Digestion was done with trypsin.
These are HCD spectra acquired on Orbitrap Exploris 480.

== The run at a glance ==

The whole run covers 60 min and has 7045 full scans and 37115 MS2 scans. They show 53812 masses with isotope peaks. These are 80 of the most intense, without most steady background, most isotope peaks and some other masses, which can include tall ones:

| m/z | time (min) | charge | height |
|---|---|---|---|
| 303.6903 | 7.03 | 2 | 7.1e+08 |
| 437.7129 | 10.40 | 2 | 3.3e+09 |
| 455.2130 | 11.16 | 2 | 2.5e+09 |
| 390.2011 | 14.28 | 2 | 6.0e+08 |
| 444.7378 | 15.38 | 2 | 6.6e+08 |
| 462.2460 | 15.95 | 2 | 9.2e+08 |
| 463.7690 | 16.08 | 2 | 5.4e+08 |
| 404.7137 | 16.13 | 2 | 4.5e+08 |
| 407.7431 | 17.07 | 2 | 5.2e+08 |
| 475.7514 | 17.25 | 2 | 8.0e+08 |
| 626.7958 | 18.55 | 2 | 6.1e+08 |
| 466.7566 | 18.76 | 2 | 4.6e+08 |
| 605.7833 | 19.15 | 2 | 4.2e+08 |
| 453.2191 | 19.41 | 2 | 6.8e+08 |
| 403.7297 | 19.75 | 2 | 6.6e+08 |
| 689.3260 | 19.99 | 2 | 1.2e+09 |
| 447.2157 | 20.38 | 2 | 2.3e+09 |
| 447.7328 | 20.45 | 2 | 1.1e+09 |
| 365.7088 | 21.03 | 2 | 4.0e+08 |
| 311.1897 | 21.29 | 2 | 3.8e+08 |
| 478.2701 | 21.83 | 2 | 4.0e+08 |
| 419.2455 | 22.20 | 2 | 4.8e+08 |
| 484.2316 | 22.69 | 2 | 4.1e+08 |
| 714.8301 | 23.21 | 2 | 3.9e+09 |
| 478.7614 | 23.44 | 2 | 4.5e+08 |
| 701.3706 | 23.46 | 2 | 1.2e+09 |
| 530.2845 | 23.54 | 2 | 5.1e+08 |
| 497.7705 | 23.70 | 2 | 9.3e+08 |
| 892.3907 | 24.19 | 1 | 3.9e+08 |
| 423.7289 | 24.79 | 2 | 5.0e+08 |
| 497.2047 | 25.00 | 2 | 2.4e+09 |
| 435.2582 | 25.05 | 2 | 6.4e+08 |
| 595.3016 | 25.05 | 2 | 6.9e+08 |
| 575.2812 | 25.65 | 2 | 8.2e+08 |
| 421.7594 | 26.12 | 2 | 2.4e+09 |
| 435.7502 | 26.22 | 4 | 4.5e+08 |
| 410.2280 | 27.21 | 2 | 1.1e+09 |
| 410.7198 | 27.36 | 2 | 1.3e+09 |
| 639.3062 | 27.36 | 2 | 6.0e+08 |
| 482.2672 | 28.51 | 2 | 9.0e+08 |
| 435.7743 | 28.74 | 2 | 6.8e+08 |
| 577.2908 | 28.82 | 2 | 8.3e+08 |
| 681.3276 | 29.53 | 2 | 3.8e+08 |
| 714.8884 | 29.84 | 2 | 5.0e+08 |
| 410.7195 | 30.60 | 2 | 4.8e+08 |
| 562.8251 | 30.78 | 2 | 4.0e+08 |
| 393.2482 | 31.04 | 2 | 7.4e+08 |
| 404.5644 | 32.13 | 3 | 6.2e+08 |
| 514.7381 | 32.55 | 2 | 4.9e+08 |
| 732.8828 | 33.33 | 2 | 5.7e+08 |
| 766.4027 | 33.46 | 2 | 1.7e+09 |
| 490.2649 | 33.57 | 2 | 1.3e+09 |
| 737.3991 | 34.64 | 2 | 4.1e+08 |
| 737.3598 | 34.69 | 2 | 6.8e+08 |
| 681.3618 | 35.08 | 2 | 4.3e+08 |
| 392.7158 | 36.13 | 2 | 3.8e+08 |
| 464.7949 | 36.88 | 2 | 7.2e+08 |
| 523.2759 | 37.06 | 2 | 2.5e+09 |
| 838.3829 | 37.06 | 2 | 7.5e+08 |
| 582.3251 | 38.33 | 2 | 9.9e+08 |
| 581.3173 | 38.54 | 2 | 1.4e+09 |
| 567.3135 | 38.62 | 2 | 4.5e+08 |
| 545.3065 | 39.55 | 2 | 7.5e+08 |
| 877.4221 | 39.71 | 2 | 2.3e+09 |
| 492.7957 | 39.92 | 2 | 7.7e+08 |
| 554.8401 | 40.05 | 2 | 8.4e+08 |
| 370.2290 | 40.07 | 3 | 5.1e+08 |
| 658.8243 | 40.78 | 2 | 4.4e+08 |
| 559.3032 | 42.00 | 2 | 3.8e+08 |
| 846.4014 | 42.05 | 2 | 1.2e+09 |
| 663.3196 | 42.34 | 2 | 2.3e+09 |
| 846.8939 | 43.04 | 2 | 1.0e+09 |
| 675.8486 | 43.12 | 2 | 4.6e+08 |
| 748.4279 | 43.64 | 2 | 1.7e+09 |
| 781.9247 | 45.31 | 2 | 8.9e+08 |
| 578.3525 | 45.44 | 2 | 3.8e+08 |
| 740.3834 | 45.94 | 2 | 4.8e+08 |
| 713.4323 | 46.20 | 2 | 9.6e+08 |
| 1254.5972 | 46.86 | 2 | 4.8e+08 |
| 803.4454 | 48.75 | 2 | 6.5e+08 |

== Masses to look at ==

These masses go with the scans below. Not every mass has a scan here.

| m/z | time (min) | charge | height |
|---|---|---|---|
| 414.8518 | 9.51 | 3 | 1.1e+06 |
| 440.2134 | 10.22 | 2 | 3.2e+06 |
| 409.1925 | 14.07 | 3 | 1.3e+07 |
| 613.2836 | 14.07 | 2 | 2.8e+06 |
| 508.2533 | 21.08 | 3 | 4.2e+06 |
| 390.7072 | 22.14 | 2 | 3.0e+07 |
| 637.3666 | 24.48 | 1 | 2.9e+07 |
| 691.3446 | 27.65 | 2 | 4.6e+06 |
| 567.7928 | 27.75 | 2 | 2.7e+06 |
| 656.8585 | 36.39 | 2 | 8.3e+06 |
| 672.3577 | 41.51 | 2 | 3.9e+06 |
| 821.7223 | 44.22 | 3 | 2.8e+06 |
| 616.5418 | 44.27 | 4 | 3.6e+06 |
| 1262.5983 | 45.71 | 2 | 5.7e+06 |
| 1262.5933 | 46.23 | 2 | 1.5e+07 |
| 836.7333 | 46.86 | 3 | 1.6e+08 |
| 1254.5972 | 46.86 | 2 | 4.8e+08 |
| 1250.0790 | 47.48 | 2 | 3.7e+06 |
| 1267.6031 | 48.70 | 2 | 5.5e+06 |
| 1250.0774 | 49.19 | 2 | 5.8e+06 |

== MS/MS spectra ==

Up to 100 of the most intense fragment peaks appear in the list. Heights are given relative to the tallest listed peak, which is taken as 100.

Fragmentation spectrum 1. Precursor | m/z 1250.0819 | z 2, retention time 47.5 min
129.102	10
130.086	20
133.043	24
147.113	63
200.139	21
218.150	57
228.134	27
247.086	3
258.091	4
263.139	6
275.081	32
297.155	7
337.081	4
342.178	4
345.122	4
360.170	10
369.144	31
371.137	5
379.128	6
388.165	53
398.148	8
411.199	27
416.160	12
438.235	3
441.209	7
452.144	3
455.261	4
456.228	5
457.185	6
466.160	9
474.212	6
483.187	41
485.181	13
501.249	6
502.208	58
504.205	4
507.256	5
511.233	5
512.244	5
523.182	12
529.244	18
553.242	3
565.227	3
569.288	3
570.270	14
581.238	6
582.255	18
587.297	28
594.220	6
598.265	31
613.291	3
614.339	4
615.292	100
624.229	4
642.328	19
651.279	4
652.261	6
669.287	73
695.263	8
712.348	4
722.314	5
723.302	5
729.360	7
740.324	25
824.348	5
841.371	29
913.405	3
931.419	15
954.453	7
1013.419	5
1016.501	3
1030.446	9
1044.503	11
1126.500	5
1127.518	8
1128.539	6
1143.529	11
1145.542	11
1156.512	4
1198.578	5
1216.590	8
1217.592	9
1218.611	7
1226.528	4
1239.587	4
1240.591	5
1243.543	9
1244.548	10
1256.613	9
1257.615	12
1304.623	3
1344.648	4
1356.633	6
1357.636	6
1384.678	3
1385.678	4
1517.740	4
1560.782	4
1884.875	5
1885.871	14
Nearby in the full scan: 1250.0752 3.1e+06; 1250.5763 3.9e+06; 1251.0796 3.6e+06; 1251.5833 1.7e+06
Sequence: NLC[Carbamidomethyl]NIPC[Carbamidomethyl]SALLSSDITASVNC[Trioxidation]AK (confidence 90%)
Matched peaks: y1 at 147.113; y2 at 218.150; y3 at 369.144; y4 at 483.187; y5 at 582.255; y6 at 669.287; y7 at 740.324; y8 at 841.371; y9 at 954.453; y11 at 1156.512; y12 at 1243.543; y13 at 1356.633; y18 at 1884.875; b2 at 228.134; b3 at 388.165; b4 at 502.208; b5 at 615.292; b6 at 712.348; b9 at 1030.446; b10 at 1143.529; b11 at 1256.613; y1-H2O at 129.102; y1-NH3 at 130.086; y4-NH3 at 466.160; y5-NH3 at 565.227; y6-H2O at 651.279; y6-NH3 at 652.261; y7-H2O at 722.314; y7-NH3 at 723.302; y8-NH3 at 824.348; y12-NH3 at 1226.528; y21-H2O^2 at 1127.518; b3-NH3 at 371.137; b4-NH3 at 485.181; b5-NH3 at 598.265; b9-NH3 at 1013.419; b10-NH3 at 1126.500; b11-NH3 at 1239.587; a2 at 200.139; a3 at 360.170; a4 at 474.212; a5 at 587.297; internal C[Carbamidomethyl]N-CO at 247.086; internal PC[Carbamidomethyl] at 258.091; internal C[Carbamidomethyl]N at 275.081; internal NC[Trioxidation]A at 337.081; internal PC[Carbamidomethyl]S at 345.122; internal PC[Carbamidomethyl]SA at 416.160; internal SVNC[Trioxidation] at 452.144; internal LC[Carbamidomethyl]NI at 501.249; internal PC[Carbamidomethyl]SAL at 529.244; internal PC[Carbamidomethyl]SALL at 642.328; Imm-C(cam) at 133.043; b11-NH3 isotope at 1240.591; y12 isotope at 1244.548; b11 isotope at 1257.615; y13 isotope at 1357.636

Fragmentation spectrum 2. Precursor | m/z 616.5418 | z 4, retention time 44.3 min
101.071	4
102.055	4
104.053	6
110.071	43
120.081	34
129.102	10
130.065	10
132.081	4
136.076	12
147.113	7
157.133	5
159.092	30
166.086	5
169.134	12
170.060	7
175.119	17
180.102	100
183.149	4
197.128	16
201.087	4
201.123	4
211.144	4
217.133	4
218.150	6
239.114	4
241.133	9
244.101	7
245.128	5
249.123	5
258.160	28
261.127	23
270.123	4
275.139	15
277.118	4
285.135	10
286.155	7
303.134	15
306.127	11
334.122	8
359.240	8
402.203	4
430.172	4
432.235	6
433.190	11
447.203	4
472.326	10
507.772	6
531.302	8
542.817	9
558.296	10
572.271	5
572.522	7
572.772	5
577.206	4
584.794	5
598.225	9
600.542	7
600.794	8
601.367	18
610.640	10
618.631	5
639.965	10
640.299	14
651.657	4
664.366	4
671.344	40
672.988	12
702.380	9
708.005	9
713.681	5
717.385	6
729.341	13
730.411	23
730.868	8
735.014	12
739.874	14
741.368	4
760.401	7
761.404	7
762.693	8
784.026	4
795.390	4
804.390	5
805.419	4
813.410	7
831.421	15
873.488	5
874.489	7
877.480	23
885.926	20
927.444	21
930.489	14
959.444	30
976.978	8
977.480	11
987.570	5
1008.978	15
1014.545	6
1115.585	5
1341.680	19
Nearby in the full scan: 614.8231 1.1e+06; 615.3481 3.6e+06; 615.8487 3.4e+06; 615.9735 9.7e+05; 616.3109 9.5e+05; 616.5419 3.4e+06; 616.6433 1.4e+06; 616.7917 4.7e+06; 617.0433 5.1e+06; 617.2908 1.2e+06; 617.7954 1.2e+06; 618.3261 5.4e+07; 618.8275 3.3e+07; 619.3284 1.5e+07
Sequence: IM[Oxidation]WVM[Oxidation]YEHPETHFEELALR (confidence 99%)
Matched peaks: y1 at 175.119; y3 at 359.240; y4 at 472.326; y5 at 601.367; y6 at 730.411; y7 at 877.480; y8 at 1014.545; y8^2 at 507.772; y9 at 1115.585; y9^2 at 558.296; y11 at 1341.680; y11^2 at 671.344; y12^2 at 739.874; y13^2 at 804.390; y14^2 at 885.926; y15^2 at 959.444; y15^3 at 639.965; y16^2 at 1008.978; y16^3 at 672.988; y17^3 at 735.014; y18^3 at 784.026; b2 at 261.127; b3 at 447.203; y12-H2O^2 at 730.868; y13-H2O^2 at 795.390; y15-CH4SO^2 at 927.444; y16-CH4SO^2 at 976.978; b2-CH4SO at 197.128; precursor-CH4SO^4 at 600.542; internal TH at 239.114; internal FE-CO at 249.123; internal WV-CO at 258.160; internal FE at 277.118; internal HF at 285.135; internal WV at 286.155; internal M[Oxidation]W-CO at 306.127; internal M[Oxidation]W at 334.122; internal YEH at 430.172; internal M[Oxidation]WV at 433.190; internal M[Oxidation]YEH at 577.206; Imm-E at 102.055; Imm-M at 104.053; Imm-H at 110.071; Imm-F at 120.081; Imm-Y at 136.076; Imm-W at 159.092; precursor-CH4SO^4 isotope at 600.794; y15^3 isotope at 640.299; y16-CH4SO^2 isotope at 977.480

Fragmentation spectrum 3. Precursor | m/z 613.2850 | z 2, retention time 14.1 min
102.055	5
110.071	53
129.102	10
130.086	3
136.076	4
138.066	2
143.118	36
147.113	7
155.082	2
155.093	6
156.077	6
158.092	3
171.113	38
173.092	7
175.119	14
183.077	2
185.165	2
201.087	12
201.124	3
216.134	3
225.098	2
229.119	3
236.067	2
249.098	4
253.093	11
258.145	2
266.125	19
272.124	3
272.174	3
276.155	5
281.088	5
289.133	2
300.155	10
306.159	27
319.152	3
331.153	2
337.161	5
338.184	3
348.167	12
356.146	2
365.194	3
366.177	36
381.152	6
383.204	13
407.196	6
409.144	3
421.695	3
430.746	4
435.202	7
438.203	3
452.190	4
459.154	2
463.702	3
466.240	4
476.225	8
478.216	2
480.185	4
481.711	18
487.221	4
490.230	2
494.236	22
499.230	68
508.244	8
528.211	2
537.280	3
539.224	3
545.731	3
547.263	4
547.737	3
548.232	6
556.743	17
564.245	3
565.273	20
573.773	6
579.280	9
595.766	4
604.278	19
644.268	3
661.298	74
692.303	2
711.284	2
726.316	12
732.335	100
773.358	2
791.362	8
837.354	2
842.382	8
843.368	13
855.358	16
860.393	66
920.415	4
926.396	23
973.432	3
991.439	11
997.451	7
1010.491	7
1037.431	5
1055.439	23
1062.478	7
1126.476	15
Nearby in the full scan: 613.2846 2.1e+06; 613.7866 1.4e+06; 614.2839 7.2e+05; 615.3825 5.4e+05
Sequence: LDHQAPEEMR (confidence 99%)
Matched peaks: y1 at 175.119; y2 at 306.159; y3 at 435.202; y4 at 564.245; y5 at 661.298; y5^2 at 331.153; y6 at 732.335; y7 at 860.393; y8 at 997.451; y8^2 at 499.230; y9^2 at 556.743; b2 at 229.119; b3 at 366.177; b4 at 494.236; b5 at 565.273; b7 at 791.362; b8 at 920.415; y1-NH3 at 158.092; y2-NH3 at 289.133; y5-NH3 at 644.268; y7-H2O at 842.382; y7-NH3 at 843.368; y7-H2O^2 at 421.695; y9-H2O^2 at 547.737; y9-NH3^2 at 548.232; b3-H2O at 348.167; b4-H2O at 476.225; b5-H2O at 547.263; b7-H2O at 773.358; a2 at 201.124; a3 at 338.184; a4 at 466.240; a5 at 537.280; precursor-H2O^2 at 604.278; internal DH-CO at 225.098; internal DH at 253.093; internal HQ at 266.125; internal HQA at 337.161; internal PEE at 356.146; internal DHQ at 381.152; internal DHQA at 452.190; Imm-E at 102.055; Imm-H at 110.071

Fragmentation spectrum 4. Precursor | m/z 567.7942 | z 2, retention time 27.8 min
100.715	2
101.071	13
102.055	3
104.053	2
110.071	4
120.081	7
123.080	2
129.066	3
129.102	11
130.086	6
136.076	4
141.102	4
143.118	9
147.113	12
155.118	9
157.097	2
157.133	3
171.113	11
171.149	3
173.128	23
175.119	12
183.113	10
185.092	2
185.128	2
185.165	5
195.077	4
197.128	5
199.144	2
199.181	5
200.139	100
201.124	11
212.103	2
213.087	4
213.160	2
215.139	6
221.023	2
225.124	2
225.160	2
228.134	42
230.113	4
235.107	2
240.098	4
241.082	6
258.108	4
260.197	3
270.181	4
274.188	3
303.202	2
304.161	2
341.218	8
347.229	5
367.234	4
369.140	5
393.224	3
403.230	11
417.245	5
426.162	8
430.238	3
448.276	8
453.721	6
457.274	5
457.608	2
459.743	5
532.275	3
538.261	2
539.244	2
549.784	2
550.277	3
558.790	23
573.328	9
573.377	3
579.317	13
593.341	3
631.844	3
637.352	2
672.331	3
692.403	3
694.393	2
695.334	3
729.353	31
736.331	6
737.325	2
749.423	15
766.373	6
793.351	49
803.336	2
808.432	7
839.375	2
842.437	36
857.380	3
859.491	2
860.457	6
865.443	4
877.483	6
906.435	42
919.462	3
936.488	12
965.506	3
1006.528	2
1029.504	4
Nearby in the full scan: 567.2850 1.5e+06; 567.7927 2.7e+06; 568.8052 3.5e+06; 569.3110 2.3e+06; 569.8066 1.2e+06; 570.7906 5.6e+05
Sequence: QEQGLMTSIK (confidence 99%)
Matched peaks: y1 at 147.113; y2 at 260.197; y3 at 347.229; y4 at 448.276; y5 at 579.317; y6 at 692.403; y7 at 749.423; y8 at 877.483; y9 at 1006.528; b2 at 258.108; y1-H2O at 129.102; y1-NH3 at 130.086; y8-NH3 at 860.457; y8-H2O^2 at 430.238; b2-H2O at 240.098; b2-NH3 at 241.082; b3-NH3 at 369.140; b4-NH3 at 426.162; b5-H2O at 538.261; b5-NH3 at 539.244; b8-H2O at 857.380; a1 at 101.071; a2 at 230.113; precursor-H2O^2 at 558.790; Imm-E at 102.055; Imm-M at 104.053
Probably mixed in: NIIGGM[Oxidation]DLER (2+), giving y1 at 175.119; b2 at 228.134; y2 at 304.161; b3 at 341.218; y3 at 417.245; y4 at 532.275; y6 at 736.331; y7 at 793.351; y8 at 906.435

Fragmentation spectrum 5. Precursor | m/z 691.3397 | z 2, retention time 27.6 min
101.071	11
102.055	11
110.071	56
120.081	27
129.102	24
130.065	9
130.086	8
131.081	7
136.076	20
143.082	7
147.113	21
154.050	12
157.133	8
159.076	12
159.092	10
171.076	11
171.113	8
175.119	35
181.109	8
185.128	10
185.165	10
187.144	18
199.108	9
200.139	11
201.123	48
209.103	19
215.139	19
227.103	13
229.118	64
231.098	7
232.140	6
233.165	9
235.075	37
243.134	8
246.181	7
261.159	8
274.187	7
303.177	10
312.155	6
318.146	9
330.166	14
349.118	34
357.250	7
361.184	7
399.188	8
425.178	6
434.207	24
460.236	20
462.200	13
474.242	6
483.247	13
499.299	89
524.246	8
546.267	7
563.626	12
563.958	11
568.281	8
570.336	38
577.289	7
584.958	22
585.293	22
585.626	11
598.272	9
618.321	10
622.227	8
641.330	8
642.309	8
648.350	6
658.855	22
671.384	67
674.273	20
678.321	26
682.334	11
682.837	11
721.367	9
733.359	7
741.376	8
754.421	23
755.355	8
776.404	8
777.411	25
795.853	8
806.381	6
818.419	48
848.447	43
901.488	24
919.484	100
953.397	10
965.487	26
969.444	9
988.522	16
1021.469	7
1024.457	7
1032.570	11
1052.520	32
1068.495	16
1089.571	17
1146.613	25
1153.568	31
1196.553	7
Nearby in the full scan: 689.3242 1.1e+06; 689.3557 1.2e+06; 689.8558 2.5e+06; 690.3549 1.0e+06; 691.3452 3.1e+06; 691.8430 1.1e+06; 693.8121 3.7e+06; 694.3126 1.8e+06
Sequence: VETSFM[Oxidation]TAPQVR (confidence 99%)
Matched peaks: y1 at 175.119; y2 at 274.187; y4 at 499.299; y5 at 570.336; y6 at 671.384; y7 at 818.419; y8 at 965.487; y8^2 at 483.247; y9 at 1052.520; y10 at 1153.568; y10^2 at 577.289; b2 at 229.118; b3 at 330.166; y7-CH4SO at 754.421; y8-CH4SO at 901.488; y8-H2O^2 at 474.242; y9-CH4SO at 988.522; y10-CH4SO at 1089.571; y10-H2O^2 at 568.281; b3-H2O at 312.155; b4-H2O at 399.188; a2 at 201.123; precursor-H2O^2 at 682.334; Imm-Q at 101.071; Imm-E at 102.055; Imm-F at 120.081; precursor-H2O^2 isotope at 682.837

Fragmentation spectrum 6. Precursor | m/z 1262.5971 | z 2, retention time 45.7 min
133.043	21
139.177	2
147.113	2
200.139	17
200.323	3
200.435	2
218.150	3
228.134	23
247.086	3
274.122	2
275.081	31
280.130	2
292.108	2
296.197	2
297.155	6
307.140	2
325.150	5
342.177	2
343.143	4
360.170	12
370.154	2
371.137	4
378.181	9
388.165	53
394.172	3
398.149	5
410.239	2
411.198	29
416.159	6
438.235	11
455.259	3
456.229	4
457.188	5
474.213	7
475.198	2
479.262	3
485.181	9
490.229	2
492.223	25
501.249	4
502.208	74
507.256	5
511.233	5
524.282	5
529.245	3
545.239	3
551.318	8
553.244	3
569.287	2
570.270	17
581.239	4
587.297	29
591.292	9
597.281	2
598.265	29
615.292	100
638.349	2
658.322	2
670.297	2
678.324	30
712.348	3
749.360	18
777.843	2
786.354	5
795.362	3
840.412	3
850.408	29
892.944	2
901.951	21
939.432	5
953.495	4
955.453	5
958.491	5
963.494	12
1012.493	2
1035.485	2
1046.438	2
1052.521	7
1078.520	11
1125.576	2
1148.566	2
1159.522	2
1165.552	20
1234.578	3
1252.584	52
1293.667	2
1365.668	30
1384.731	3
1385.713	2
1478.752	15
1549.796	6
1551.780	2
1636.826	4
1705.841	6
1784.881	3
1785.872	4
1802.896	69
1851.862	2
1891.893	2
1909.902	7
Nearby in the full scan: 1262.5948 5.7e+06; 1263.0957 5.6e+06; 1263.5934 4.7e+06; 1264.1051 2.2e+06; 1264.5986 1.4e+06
Relative to scan 1, this peptide measures about 25.03 Da heavier. The peaks in common include scan 1's b2, b3, b4, b5, y1 and y2. Moved by the same mass: scan 1's y18 to 1909.902.
Sequence: NLC[Carbamidomethyl]NIP[Oxidation]C[Carbamidomethyl]SALLSSDITASVNC[Carbamidomethyl]AK (confidence 75%); or none of these (confidence 25%)
Matched peaks: y1 at 147.113; y2 at 218.150; y3 at 378.181; y4 at 492.223; y5 at 591.292; y6 at 678.324; y7 at 749.360; y8 at 850.408; y9 at 963.494; y10 at 1078.520; y11 at 1165.552; y12 at 1252.584; y13 at 1365.668; y14 at 1478.752; y15 at 1549.796; y16 at 1636.826; y18 at 1909.902; y18^2 at 955.453; b2 at 228.134; b3 at 388.165; b4 at 502.208; b5 at 615.292; b9 at 1046.438; b10 at 1159.522; y4-H2O at 474.213; y4-NH3 at 475.198; y12-H2O at 1234.578; y18-H2O at 1891.893; b3-H2O at 370.154; b3-NH3 at 371.137; b4-NH3 at 485.181; b5-H2O at 597.281; b5-NH3 at 598.265; a2 at 200.139; a3 at 360.170; a5 at 587.297; internal C[Carbamidomethyl]N-CO at 247.086; internal LC[Carbamidomethyl] at 274.122; internal C[Carbamidomethyl]N at 275.081; internal LC[Carbamidomethyl]NI at 501.249; internal P[Oxidation]C[Carbamidomethyl]SAL at 545.239; internal P[Oxidation]C[Carbamidomethyl]SALL at 658.322; Imm-C(cam) at 133.043

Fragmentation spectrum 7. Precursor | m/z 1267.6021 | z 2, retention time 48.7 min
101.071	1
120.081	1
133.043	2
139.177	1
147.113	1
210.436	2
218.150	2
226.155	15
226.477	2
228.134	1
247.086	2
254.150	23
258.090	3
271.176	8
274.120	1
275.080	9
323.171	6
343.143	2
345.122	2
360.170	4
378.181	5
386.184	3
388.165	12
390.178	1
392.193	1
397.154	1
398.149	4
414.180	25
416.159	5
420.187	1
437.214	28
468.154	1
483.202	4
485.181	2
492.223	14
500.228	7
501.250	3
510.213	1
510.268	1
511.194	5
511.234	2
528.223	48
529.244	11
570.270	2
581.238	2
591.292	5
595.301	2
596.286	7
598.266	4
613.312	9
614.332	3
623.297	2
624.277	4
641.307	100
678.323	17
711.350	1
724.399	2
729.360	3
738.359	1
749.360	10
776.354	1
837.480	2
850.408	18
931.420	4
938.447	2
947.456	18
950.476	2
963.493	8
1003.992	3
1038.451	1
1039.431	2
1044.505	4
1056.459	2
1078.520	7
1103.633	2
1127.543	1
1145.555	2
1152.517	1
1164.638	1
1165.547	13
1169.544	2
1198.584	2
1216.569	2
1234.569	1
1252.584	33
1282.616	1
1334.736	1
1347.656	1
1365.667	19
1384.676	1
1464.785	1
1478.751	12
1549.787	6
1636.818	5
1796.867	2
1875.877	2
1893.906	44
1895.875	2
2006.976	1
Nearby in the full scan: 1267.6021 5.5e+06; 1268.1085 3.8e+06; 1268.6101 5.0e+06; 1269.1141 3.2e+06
Sequence: [Delta:H(2)C(2)]-NLC[Carbamidomethyl]NIPC[Carbamidomethyl]SALLSSDITASVNC[Carbamidomethyl]AK (confidence 65%); or none of these (confidence 35%)
Matched peaks: y1 at 147.113; y2 at 218.150; y3 at 378.181; y4 at 492.223; y5 at 591.292; y6 at 678.323; y7 at 749.360; y8 at 850.408; y9 at 963.493; y10 at 1078.520; y11 at 1165.547; y12 at 1252.584; y13 at 1365.667; y14 at 1478.751; y15 at 1549.787; y16 at 1636.818; y18 at 1893.906; y18^2 at 947.456; y19 at 2006.976; y19^2 at 1003.992; b2 at 254.150; b3 at 414.180; b4 at 528.223; b5 at 641.307; b6 at 738.359; b9 at 1056.459; b10 at 1169.544; b11 at 1282.616; y3-H2O at 360.170; y12-H2O at 1234.569; y13-H2O at 1347.656; y18-H2O at 1875.877; y18-H2O^2 at 938.447; b3-NH3 at 397.154; b4-H2O at 510.213; b4-NH3 at 511.194; b5-H2O at 623.297; b5-NH3 at 624.277; b9-H2O at 1038.451; b9-NH3 at 1039.431; b10-NH3 at 1152.517; a2 at 226.155; a3 at 386.184; a4 at 500.228; a5 at 613.312; internal NI at 228.134; internal C[Carbamidomethyl]N-CO at 247.086; internal PC[Carbamidomethyl] at 258.090; internal LC[Carbamidomethyl] at 274.120; internal C[Carbamidomethyl]N at 275.080; internal PC[Carbamidomethyl]S at 345.122; internal LC[Carbamidomethyl]N at 388.165; internal PC[Carbamidomethyl]SA at 416.159; internal LC[Carbamidomethyl]NI at 501.250; internal PC[Carbamidomethyl]SAL at 529.244; Imm-C(cam) at 133.043

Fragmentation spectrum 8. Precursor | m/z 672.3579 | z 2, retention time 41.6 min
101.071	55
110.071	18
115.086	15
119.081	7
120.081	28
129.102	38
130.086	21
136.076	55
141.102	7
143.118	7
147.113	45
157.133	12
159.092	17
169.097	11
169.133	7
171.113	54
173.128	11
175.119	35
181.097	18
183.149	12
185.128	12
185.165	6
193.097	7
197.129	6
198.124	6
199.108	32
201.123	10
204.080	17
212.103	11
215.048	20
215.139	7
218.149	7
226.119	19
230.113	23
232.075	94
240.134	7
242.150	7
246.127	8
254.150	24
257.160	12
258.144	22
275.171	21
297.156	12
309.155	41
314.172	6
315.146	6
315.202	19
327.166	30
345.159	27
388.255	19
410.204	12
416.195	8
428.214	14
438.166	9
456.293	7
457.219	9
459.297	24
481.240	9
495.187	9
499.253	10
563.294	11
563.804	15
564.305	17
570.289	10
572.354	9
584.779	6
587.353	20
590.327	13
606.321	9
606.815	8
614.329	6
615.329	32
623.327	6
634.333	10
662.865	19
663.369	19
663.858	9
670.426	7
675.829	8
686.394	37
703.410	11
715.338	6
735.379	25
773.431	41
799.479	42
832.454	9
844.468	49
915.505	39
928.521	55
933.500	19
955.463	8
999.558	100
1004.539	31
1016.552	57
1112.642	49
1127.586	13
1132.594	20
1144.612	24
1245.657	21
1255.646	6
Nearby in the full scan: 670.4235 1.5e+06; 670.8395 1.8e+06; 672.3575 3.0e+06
Sequence: AC[Carbamidomethyl]IAELNLNAVR (confidence 99%)
Matched peaks: y1 at 175.119; y5 at 572.354; y6 at 686.394; y7 at 799.479; y8 at 928.521; y9 at 999.558; y10 at 1112.642; b2 at 232.075; b3 at 345.159; b4 at 416.195; y2-NH3 at 257.160; y11-NH3 at 1255.646; a2 at 204.080; internal IAE at 314.172; internal AELN at 428.214

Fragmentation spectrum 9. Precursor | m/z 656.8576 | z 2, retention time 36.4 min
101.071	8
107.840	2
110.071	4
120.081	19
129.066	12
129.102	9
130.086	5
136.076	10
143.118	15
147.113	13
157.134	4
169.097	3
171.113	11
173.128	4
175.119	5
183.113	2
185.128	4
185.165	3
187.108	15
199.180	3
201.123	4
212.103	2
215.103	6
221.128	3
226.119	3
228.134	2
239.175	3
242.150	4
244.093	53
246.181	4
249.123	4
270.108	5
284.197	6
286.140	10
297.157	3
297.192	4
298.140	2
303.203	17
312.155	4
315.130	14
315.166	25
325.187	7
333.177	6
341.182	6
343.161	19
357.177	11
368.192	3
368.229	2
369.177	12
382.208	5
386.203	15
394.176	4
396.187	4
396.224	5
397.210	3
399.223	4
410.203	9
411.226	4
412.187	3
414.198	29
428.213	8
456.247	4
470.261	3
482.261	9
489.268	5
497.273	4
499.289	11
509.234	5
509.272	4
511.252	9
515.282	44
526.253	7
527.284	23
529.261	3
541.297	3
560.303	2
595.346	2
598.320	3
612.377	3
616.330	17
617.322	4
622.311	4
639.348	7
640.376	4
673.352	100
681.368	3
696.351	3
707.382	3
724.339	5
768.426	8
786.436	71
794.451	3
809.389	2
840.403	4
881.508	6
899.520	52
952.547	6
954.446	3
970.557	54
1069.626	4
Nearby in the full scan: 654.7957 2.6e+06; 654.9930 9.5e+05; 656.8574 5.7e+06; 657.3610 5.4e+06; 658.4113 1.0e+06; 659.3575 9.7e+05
Sequence: GADVALIGTPDGVK (confidence 99%)
Matched peaks: y1 at 147.113; y2 at 246.181; y3 at 303.203; y5 at 515.282; y6 at 616.330; y7 at 673.352; y8 at 786.436; y9 at 899.520; y10 at 970.557; y11 at 1069.626; b2 at 129.066; b3 at 244.093; b4 at 343.161; b5 at 414.198; b6 at 527.284; y1-H2O at 129.102; y1-NH3 at 130.086; y5-H2O at 497.273; y6-H2O at 598.320; y8-H2O at 768.426; y9-H2O at 881.508; y10-H2O at 952.547; b5-H2O at 396.187; b6-H2O at 509.272; a2 at 101.071; a4 at 315.166; a5 at 386.203; a6 at 499.289; internal VA-CO at 143.118; internal AL-CO at 157.134; internal VA at 171.113; internal AL at 185.128; internal DV-CO at 187.108; internal DV at 215.103; internal PDG at 270.108; internal VAL at 284.197; internal ADV at 286.140; internal ADVA at 357.177; internal PDGV at 369.177; internal DVAL at 399.223

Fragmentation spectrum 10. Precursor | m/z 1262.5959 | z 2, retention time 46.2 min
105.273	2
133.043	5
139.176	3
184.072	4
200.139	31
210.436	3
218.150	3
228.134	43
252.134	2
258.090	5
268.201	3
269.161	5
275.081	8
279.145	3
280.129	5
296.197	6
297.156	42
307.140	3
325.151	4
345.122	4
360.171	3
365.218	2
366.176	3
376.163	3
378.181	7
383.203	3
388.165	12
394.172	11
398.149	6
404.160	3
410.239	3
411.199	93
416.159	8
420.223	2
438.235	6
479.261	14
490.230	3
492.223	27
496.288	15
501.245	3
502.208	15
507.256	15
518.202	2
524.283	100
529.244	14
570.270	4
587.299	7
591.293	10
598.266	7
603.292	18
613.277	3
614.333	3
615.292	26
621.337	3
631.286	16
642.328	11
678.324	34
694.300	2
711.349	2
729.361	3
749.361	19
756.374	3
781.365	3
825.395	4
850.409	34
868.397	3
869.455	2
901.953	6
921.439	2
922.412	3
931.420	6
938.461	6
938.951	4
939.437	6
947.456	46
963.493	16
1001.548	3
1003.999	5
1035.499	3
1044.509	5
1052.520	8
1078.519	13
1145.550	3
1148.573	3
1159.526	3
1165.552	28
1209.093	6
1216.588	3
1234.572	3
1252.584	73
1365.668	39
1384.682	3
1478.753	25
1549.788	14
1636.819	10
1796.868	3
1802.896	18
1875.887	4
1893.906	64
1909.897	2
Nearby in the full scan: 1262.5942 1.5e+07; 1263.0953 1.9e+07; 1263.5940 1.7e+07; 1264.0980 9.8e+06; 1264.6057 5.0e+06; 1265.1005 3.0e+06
Sequence: none found

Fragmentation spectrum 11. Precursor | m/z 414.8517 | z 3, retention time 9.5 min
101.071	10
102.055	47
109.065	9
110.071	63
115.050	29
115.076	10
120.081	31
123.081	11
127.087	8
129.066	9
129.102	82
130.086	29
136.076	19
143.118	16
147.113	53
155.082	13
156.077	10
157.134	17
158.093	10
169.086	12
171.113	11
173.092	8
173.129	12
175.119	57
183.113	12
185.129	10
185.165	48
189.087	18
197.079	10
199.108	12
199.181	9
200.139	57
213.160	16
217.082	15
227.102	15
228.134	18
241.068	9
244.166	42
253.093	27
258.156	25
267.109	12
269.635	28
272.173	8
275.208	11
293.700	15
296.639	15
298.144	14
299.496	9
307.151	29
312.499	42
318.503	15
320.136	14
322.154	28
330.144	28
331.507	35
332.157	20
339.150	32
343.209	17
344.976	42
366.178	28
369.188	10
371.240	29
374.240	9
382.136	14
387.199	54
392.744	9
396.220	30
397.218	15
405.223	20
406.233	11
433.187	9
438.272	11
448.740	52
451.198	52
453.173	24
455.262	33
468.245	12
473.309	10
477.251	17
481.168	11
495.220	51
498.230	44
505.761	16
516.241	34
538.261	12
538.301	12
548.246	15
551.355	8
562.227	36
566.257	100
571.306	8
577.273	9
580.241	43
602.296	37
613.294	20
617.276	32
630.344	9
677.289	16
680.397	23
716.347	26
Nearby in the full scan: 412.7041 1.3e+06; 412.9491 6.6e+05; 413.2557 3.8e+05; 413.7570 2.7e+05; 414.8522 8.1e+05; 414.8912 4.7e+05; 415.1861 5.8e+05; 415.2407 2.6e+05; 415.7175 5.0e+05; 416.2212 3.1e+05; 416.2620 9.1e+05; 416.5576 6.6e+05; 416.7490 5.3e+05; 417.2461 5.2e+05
Sequence: LDHQ[Deamidated]APEEM[Oxidation]R (confidence 99%)
Matched peaks: y1 at 175.119; y2 at 322.154; y3 at 451.198; y4 at 580.241; y5 at 677.289; y5^2 at 339.150; b3 at 366.178; b4 at 495.220; b5 at 566.257; b6^2 at 332.157; y1-NH3 at 158.093; y2-CH4SO at 258.156; y3-CH4SO at 387.199; y3-H2O at 433.187; y4-CH4SO at 516.241; y4-H2O at 562.227; y5-CH4SO at 613.294; y5-CH4SO^2 at 307.151; y5-H2O^2 at 330.144; b5-H2O at 548.246; a5 at 538.261; internal DHQ[Deamidated] at 382.136; internal DHQ[Deamidated]A at 453.173; Imm-E at 102.055; Imm-H at 110.071

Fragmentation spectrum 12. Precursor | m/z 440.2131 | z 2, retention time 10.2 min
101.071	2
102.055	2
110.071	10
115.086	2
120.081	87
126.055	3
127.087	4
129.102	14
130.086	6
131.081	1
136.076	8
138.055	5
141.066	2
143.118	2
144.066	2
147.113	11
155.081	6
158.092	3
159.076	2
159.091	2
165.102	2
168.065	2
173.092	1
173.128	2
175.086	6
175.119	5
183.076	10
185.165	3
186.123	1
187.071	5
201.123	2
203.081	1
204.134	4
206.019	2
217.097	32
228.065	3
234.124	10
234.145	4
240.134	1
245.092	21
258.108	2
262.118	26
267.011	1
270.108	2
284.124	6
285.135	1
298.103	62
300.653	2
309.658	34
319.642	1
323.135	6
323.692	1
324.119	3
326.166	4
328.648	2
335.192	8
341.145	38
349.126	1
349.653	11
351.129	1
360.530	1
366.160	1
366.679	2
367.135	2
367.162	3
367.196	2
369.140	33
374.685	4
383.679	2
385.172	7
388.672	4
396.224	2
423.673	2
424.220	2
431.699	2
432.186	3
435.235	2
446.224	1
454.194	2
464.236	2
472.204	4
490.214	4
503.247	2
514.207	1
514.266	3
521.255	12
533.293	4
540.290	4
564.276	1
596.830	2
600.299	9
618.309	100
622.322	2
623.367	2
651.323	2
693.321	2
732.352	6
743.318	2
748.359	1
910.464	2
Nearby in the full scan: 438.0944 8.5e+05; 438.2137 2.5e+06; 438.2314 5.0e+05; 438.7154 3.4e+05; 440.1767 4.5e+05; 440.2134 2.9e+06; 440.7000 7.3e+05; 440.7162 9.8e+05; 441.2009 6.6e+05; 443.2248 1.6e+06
Sequence: FNPGETSK (confidence 99%)
Matched peaks: y1 at 147.113; y2 at 234.145; y3 at 335.192; y4 at 464.236; y5 at 521.255; y6 at 618.309; y6^2 at 309.658; y7 at 732.352; y7^2 at 366.679; b2 at 262.118; y1-H2O at 129.102; y1-NH3 at 130.086; y4-H2O at 446.224; y5-H2O at 503.247; y6-H2O at 600.299; y6-H2O^2 at 300.653; b2-NH3 at 245.092; a2 at 234.124; precursor-NH3^2 at 431.699; internal PG-CO at 127.087; internal PG at 155.081; internal GE-CO at 159.076; internal GE at 187.071; internal PGE at 284.124; internal PGET at 385.172; internal PGETS at 472.204; Imm-E at 102.055; Imm-F at 120.081

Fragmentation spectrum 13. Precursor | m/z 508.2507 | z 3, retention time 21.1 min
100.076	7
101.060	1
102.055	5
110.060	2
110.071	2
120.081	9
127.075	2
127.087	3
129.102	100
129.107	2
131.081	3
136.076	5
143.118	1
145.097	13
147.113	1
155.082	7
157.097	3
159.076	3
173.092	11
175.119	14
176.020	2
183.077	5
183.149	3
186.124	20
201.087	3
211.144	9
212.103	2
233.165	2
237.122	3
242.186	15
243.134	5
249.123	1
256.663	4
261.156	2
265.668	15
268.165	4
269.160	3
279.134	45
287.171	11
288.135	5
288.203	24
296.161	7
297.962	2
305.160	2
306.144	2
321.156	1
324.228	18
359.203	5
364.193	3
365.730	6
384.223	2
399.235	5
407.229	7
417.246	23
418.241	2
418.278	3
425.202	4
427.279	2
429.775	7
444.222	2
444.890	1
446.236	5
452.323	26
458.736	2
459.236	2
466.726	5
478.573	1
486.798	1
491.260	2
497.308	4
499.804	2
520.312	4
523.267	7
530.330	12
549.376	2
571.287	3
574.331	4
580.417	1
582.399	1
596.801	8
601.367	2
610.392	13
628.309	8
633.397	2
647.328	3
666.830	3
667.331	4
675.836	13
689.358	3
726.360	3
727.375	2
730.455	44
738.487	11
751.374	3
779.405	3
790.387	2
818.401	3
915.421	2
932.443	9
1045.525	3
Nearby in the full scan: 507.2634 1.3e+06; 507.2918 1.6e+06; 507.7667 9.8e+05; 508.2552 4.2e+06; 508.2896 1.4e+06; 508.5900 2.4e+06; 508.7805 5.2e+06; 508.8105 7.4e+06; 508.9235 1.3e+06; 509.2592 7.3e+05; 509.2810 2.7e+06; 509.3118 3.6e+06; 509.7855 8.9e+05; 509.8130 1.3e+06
Sequence: ATGTFLNEDKSPSR (confidence 90%)
Matched peaks: y1 at 175.119; y3 at 359.203; y4 at 446.236; y5 at 574.331; y6 at 689.358; y7 at 818.401; y8 at 932.443; y8^2 at 466.726; y9 at 1045.525; y9^2 at 523.267; y10^2 at 596.801; y11^2 at 647.328; y12^2 at 675.836; y13^2 at 726.360; b2 at 173.092; y8-NH3 at 915.421; y12-H2O^2 at 666.830; b2-H2O at 155.082; b3-H2O at 212.103; a2 at 145.097; Imm-E at 102.055; Imm-F at 120.081; y12-H2O^2 isotope at 667.331

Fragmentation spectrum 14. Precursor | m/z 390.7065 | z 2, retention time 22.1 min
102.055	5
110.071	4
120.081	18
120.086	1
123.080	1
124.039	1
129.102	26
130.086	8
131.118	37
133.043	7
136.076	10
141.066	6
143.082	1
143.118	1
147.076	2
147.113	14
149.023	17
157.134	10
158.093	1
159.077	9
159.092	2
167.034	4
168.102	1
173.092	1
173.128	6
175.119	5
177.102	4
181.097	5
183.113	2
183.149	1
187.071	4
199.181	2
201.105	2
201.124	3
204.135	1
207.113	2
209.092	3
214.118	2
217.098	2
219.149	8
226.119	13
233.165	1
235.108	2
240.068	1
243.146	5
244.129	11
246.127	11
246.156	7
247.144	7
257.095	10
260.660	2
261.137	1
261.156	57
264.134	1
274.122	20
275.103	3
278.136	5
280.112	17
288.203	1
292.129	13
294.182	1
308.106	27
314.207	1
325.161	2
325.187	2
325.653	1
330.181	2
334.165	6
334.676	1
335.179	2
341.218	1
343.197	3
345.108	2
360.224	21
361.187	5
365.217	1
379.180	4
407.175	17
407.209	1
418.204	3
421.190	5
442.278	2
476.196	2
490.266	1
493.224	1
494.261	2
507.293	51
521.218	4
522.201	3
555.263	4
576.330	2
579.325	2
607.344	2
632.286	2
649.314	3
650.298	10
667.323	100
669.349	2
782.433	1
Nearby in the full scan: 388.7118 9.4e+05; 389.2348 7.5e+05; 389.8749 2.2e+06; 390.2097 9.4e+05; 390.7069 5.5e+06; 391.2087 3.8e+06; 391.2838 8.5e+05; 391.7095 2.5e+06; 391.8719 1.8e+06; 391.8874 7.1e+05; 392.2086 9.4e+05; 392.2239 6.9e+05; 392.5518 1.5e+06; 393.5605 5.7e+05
Sequence: unassigned

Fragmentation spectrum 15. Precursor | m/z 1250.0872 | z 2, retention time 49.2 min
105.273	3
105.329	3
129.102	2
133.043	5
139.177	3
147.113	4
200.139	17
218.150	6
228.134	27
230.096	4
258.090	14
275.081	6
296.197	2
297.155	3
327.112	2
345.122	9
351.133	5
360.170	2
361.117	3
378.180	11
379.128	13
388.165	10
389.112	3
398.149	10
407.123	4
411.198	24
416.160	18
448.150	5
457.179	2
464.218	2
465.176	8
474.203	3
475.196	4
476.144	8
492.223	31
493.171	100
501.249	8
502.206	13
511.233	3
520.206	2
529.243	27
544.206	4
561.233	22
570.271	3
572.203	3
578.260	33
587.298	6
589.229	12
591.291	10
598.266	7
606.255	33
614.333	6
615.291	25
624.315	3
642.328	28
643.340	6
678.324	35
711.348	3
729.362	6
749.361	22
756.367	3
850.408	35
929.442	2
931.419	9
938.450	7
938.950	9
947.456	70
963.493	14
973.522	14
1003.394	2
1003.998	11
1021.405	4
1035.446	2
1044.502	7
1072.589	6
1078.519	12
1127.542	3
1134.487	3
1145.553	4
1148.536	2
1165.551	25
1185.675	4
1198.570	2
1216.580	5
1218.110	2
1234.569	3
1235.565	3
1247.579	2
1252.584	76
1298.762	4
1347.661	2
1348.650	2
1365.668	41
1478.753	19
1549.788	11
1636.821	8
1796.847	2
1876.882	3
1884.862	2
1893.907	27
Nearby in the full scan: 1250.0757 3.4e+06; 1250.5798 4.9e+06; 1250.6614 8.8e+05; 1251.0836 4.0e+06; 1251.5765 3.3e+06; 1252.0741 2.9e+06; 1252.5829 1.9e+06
Same precursor as scan 1, but 2 min later. A modification may sit on another residue here, which would move the fragments between the two sites. Recurring here: that scan's b2, y1 and y2.
Sequence: NLC[Trioxidation]NIPC[Carbamidomethyl]SALLSSDITASVNC[Carbamidomethyl]AK (confidence 90%)
Matched peaks: y1 at 147.113; y2 at 218.150; y3 at 378.180; y4 at 492.223; y5 at 591.291; y6 at 678.324; y7 at 749.361; y8 at 850.408; y9 at 963.493; y10 at 1078.519; y11 at 1165.551; y12 at 1252.584; y13 at 1365.668; y14 at 1478.753; y15 at 1549.788; y16 at 1636.821; y17 at 1796.847; y18 at 1893.907; y18^2 at 947.456; y19^2 at 1003.998; b2 at 228.134; b3 at 379.128; b4 at 493.171; b5 at 606.255; b9 at 1021.405; b10 at 1134.487; b11 at 1247.579; y1-H2O at 129.102; y3-H2O at 360.170; y4-NH3 at 475.196; y12-H2O at 1234.569; y12-NH3 at 1235.565; y13-H2O at 1347.661; y13-NH3 at 1348.650; y18-NH3 at 1876.882; y18-H2O^2 at 938.450; y18-NH3^2 at 938.950; b3-H2O at 361.117; b4-NH3 at 476.144; b5-NH3 at 589.229; b9-H2O at 1003.394; a2 at 200.139; a3 at 351.133; a4 at 465.176; a5 at 578.260; internal PC[Carbamidomethyl]-CO at 230.096; internal PC[Carbamidomethyl] at 258.090; internal NC[Carbamidomethyl] at 275.081; internal PC[Carbamidomethyl]S-H2O at 327.112; internal PC[Carbamidomethyl]S at 345.122; internal PC[Carbamidomethyl]SA at 416.160; internal PC[Carbamidomethyl]SAL at 529.243; internal PC[Carbamidomethyl]SALL at 642.328; Imm-C(cam) at 133.043

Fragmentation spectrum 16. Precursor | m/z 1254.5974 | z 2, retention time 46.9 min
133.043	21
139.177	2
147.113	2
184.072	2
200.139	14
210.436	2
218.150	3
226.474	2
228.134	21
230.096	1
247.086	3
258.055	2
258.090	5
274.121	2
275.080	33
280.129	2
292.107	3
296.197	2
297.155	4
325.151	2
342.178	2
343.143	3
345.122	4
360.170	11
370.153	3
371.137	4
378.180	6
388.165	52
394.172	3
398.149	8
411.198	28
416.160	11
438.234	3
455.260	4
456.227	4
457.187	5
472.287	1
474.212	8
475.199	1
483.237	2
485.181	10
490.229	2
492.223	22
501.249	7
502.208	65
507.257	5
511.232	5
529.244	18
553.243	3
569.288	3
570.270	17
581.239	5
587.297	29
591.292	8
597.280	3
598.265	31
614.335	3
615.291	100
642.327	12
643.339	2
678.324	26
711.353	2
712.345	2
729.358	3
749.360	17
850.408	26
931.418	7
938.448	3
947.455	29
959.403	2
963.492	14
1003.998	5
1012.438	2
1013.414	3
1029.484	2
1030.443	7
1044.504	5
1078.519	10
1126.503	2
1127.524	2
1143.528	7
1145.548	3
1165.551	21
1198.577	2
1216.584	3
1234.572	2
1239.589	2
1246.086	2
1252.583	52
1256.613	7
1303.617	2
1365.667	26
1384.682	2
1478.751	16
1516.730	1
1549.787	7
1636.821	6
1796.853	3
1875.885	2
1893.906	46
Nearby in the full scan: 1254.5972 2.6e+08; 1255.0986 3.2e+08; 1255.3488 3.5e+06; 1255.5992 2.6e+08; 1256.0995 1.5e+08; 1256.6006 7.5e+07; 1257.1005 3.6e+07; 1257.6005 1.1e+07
Against scan 15, the neutral mass is about 9.02 Da heavier. The peaks in common include that scan's y13, y14, y15, y16, y17, y18, y18^2 and y19^2. Moved by the same mass: that scan's b9 to 1030.443, b10 to 1143.528, b11 to 1256.613.
Sequence: NLC[Carbamidomethyl]NIPC[Carbamidomethyl]SALLSSDITASVNC[Carbamidomethyl]AK (confidence 99%)
Matched peaks: y1 at 147.113; y2 at 218.150; y3 at 378.180; y4 at 492.223; y5 at 591.292; y6 at 678.324; y7 at 749.360; y8 at 850.408; y9 at 963.492; y10 at 1078.519; y11 at 1165.551; y12 at 1252.583; y13 at 1365.667; y14 at 1478.751; y15 at 1549.787; y16 at 1636.821; y17 at 1796.853; y18 at 1893.906; y18^2 at 947.455; y19^2 at 1003.998; b2 at 228.134; b3 at 388.165; b4 at 502.208; b5 at 615.291; b6 at 712.345; b8 at 959.403; b9 at 1030.443; b10 at 1143.528; b11 at 1256.613; y4-H2O at 474.212; y4-NH3 at 475.199; y12-H2O at 1234.572; y18-H2O at 1875.885; y18-H2O^2 at 938.448; b3-H2O at 370.153; b3-NH3 at 371.137; b4-NH3 at 485.181; b5-H2O at 597.280; b5-NH3 at 598.265; b9-H2O at 1012.438; b9-NH3 at 1013.414; b10-NH3 at 1126.503; b11-NH3 at 1239.589; a2 at 200.139; a3 at 360.170; a5 at 587.297; a8 at 931.418; precursor-NH3^2 at 1246.086; internal PC[Carbamidomethyl]-CO at 230.096; internal C[Carbamidomethyl]N-CO at 247.086; internal PC[Carbamidomethyl] at 258.090; internal LC[Carbamidomethyl] at 274.121; internal C[Carbamidomethyl]N at 275.080; internal PC[Carbamidomethyl]S at 345.122; internal PC[Carbamidomethyl]SA at 416.160; internal LC[Carbamidomethyl]NI at 501.249; internal PC[Carbamidomethyl]SAL at 529.244; internal PC[Carbamidomethyl]SALL at 642.327; Imm-C(cam) at 133.043

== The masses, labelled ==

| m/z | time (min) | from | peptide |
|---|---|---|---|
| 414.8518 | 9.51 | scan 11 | LDHQ[Deamidated]APEEM[Oxidation]R |
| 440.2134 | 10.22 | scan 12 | FNPGETSK |
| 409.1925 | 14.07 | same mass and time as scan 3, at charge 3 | LDHQAPEEMR |
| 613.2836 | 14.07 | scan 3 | LDHQAPEEMR |
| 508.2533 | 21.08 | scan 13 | ATGTFLNEDKSPSR |
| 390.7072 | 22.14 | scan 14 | unassigned |
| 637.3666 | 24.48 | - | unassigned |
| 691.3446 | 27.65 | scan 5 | VETSFM[Oxidation]TAPQVR |
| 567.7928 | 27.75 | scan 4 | QEQGLMTSIK |
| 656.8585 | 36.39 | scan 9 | GADVALIGTPDGVK |
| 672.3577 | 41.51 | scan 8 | AC[Carbamidomethyl]IAELNLNAVR |
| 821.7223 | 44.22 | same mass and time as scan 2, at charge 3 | IM[Oxidation]WVM[Oxidation]YEHPETHFEELALR |
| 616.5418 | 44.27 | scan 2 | IM[Oxidation]WVM[Oxidation]YEHPETHFEELALR |
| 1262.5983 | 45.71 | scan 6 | NLC[Carbamidomethyl]NIP[Oxidation]C[Carbamidomethyl]SALLSSDITASVNC[Carbamidomethyl]AK (uncertain) |
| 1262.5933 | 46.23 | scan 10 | unassigned |
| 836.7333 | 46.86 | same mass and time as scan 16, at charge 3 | NLC[Carbamidomethyl]NIPC[Carbamidomethyl]SALLSSDITASVNC[Carbamidomethyl]AK |
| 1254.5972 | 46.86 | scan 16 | NLC[Carbamidomethyl]NIPC[Carbamidomethyl]SALLSSDITASVNC[Carbamidomethyl]AK |
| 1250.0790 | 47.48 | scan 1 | NLC[Carbamidomethyl]NIPC[Carbamidomethyl]SALLSSDITASVNC[Trioxidation]AK |
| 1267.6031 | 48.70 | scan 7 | [Delta:H(2)C(2)]-NLC[Carbamidomethyl]NIPC[Carbamidomethyl]SALLSSDITASVNC[Carbamidomethyl]AK (uncertain) |
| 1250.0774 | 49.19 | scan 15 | NLC[Trioxidation]NIPC[Carbamidomethyl]SALLSSDITASVNC[Carbamidomethyl]AK |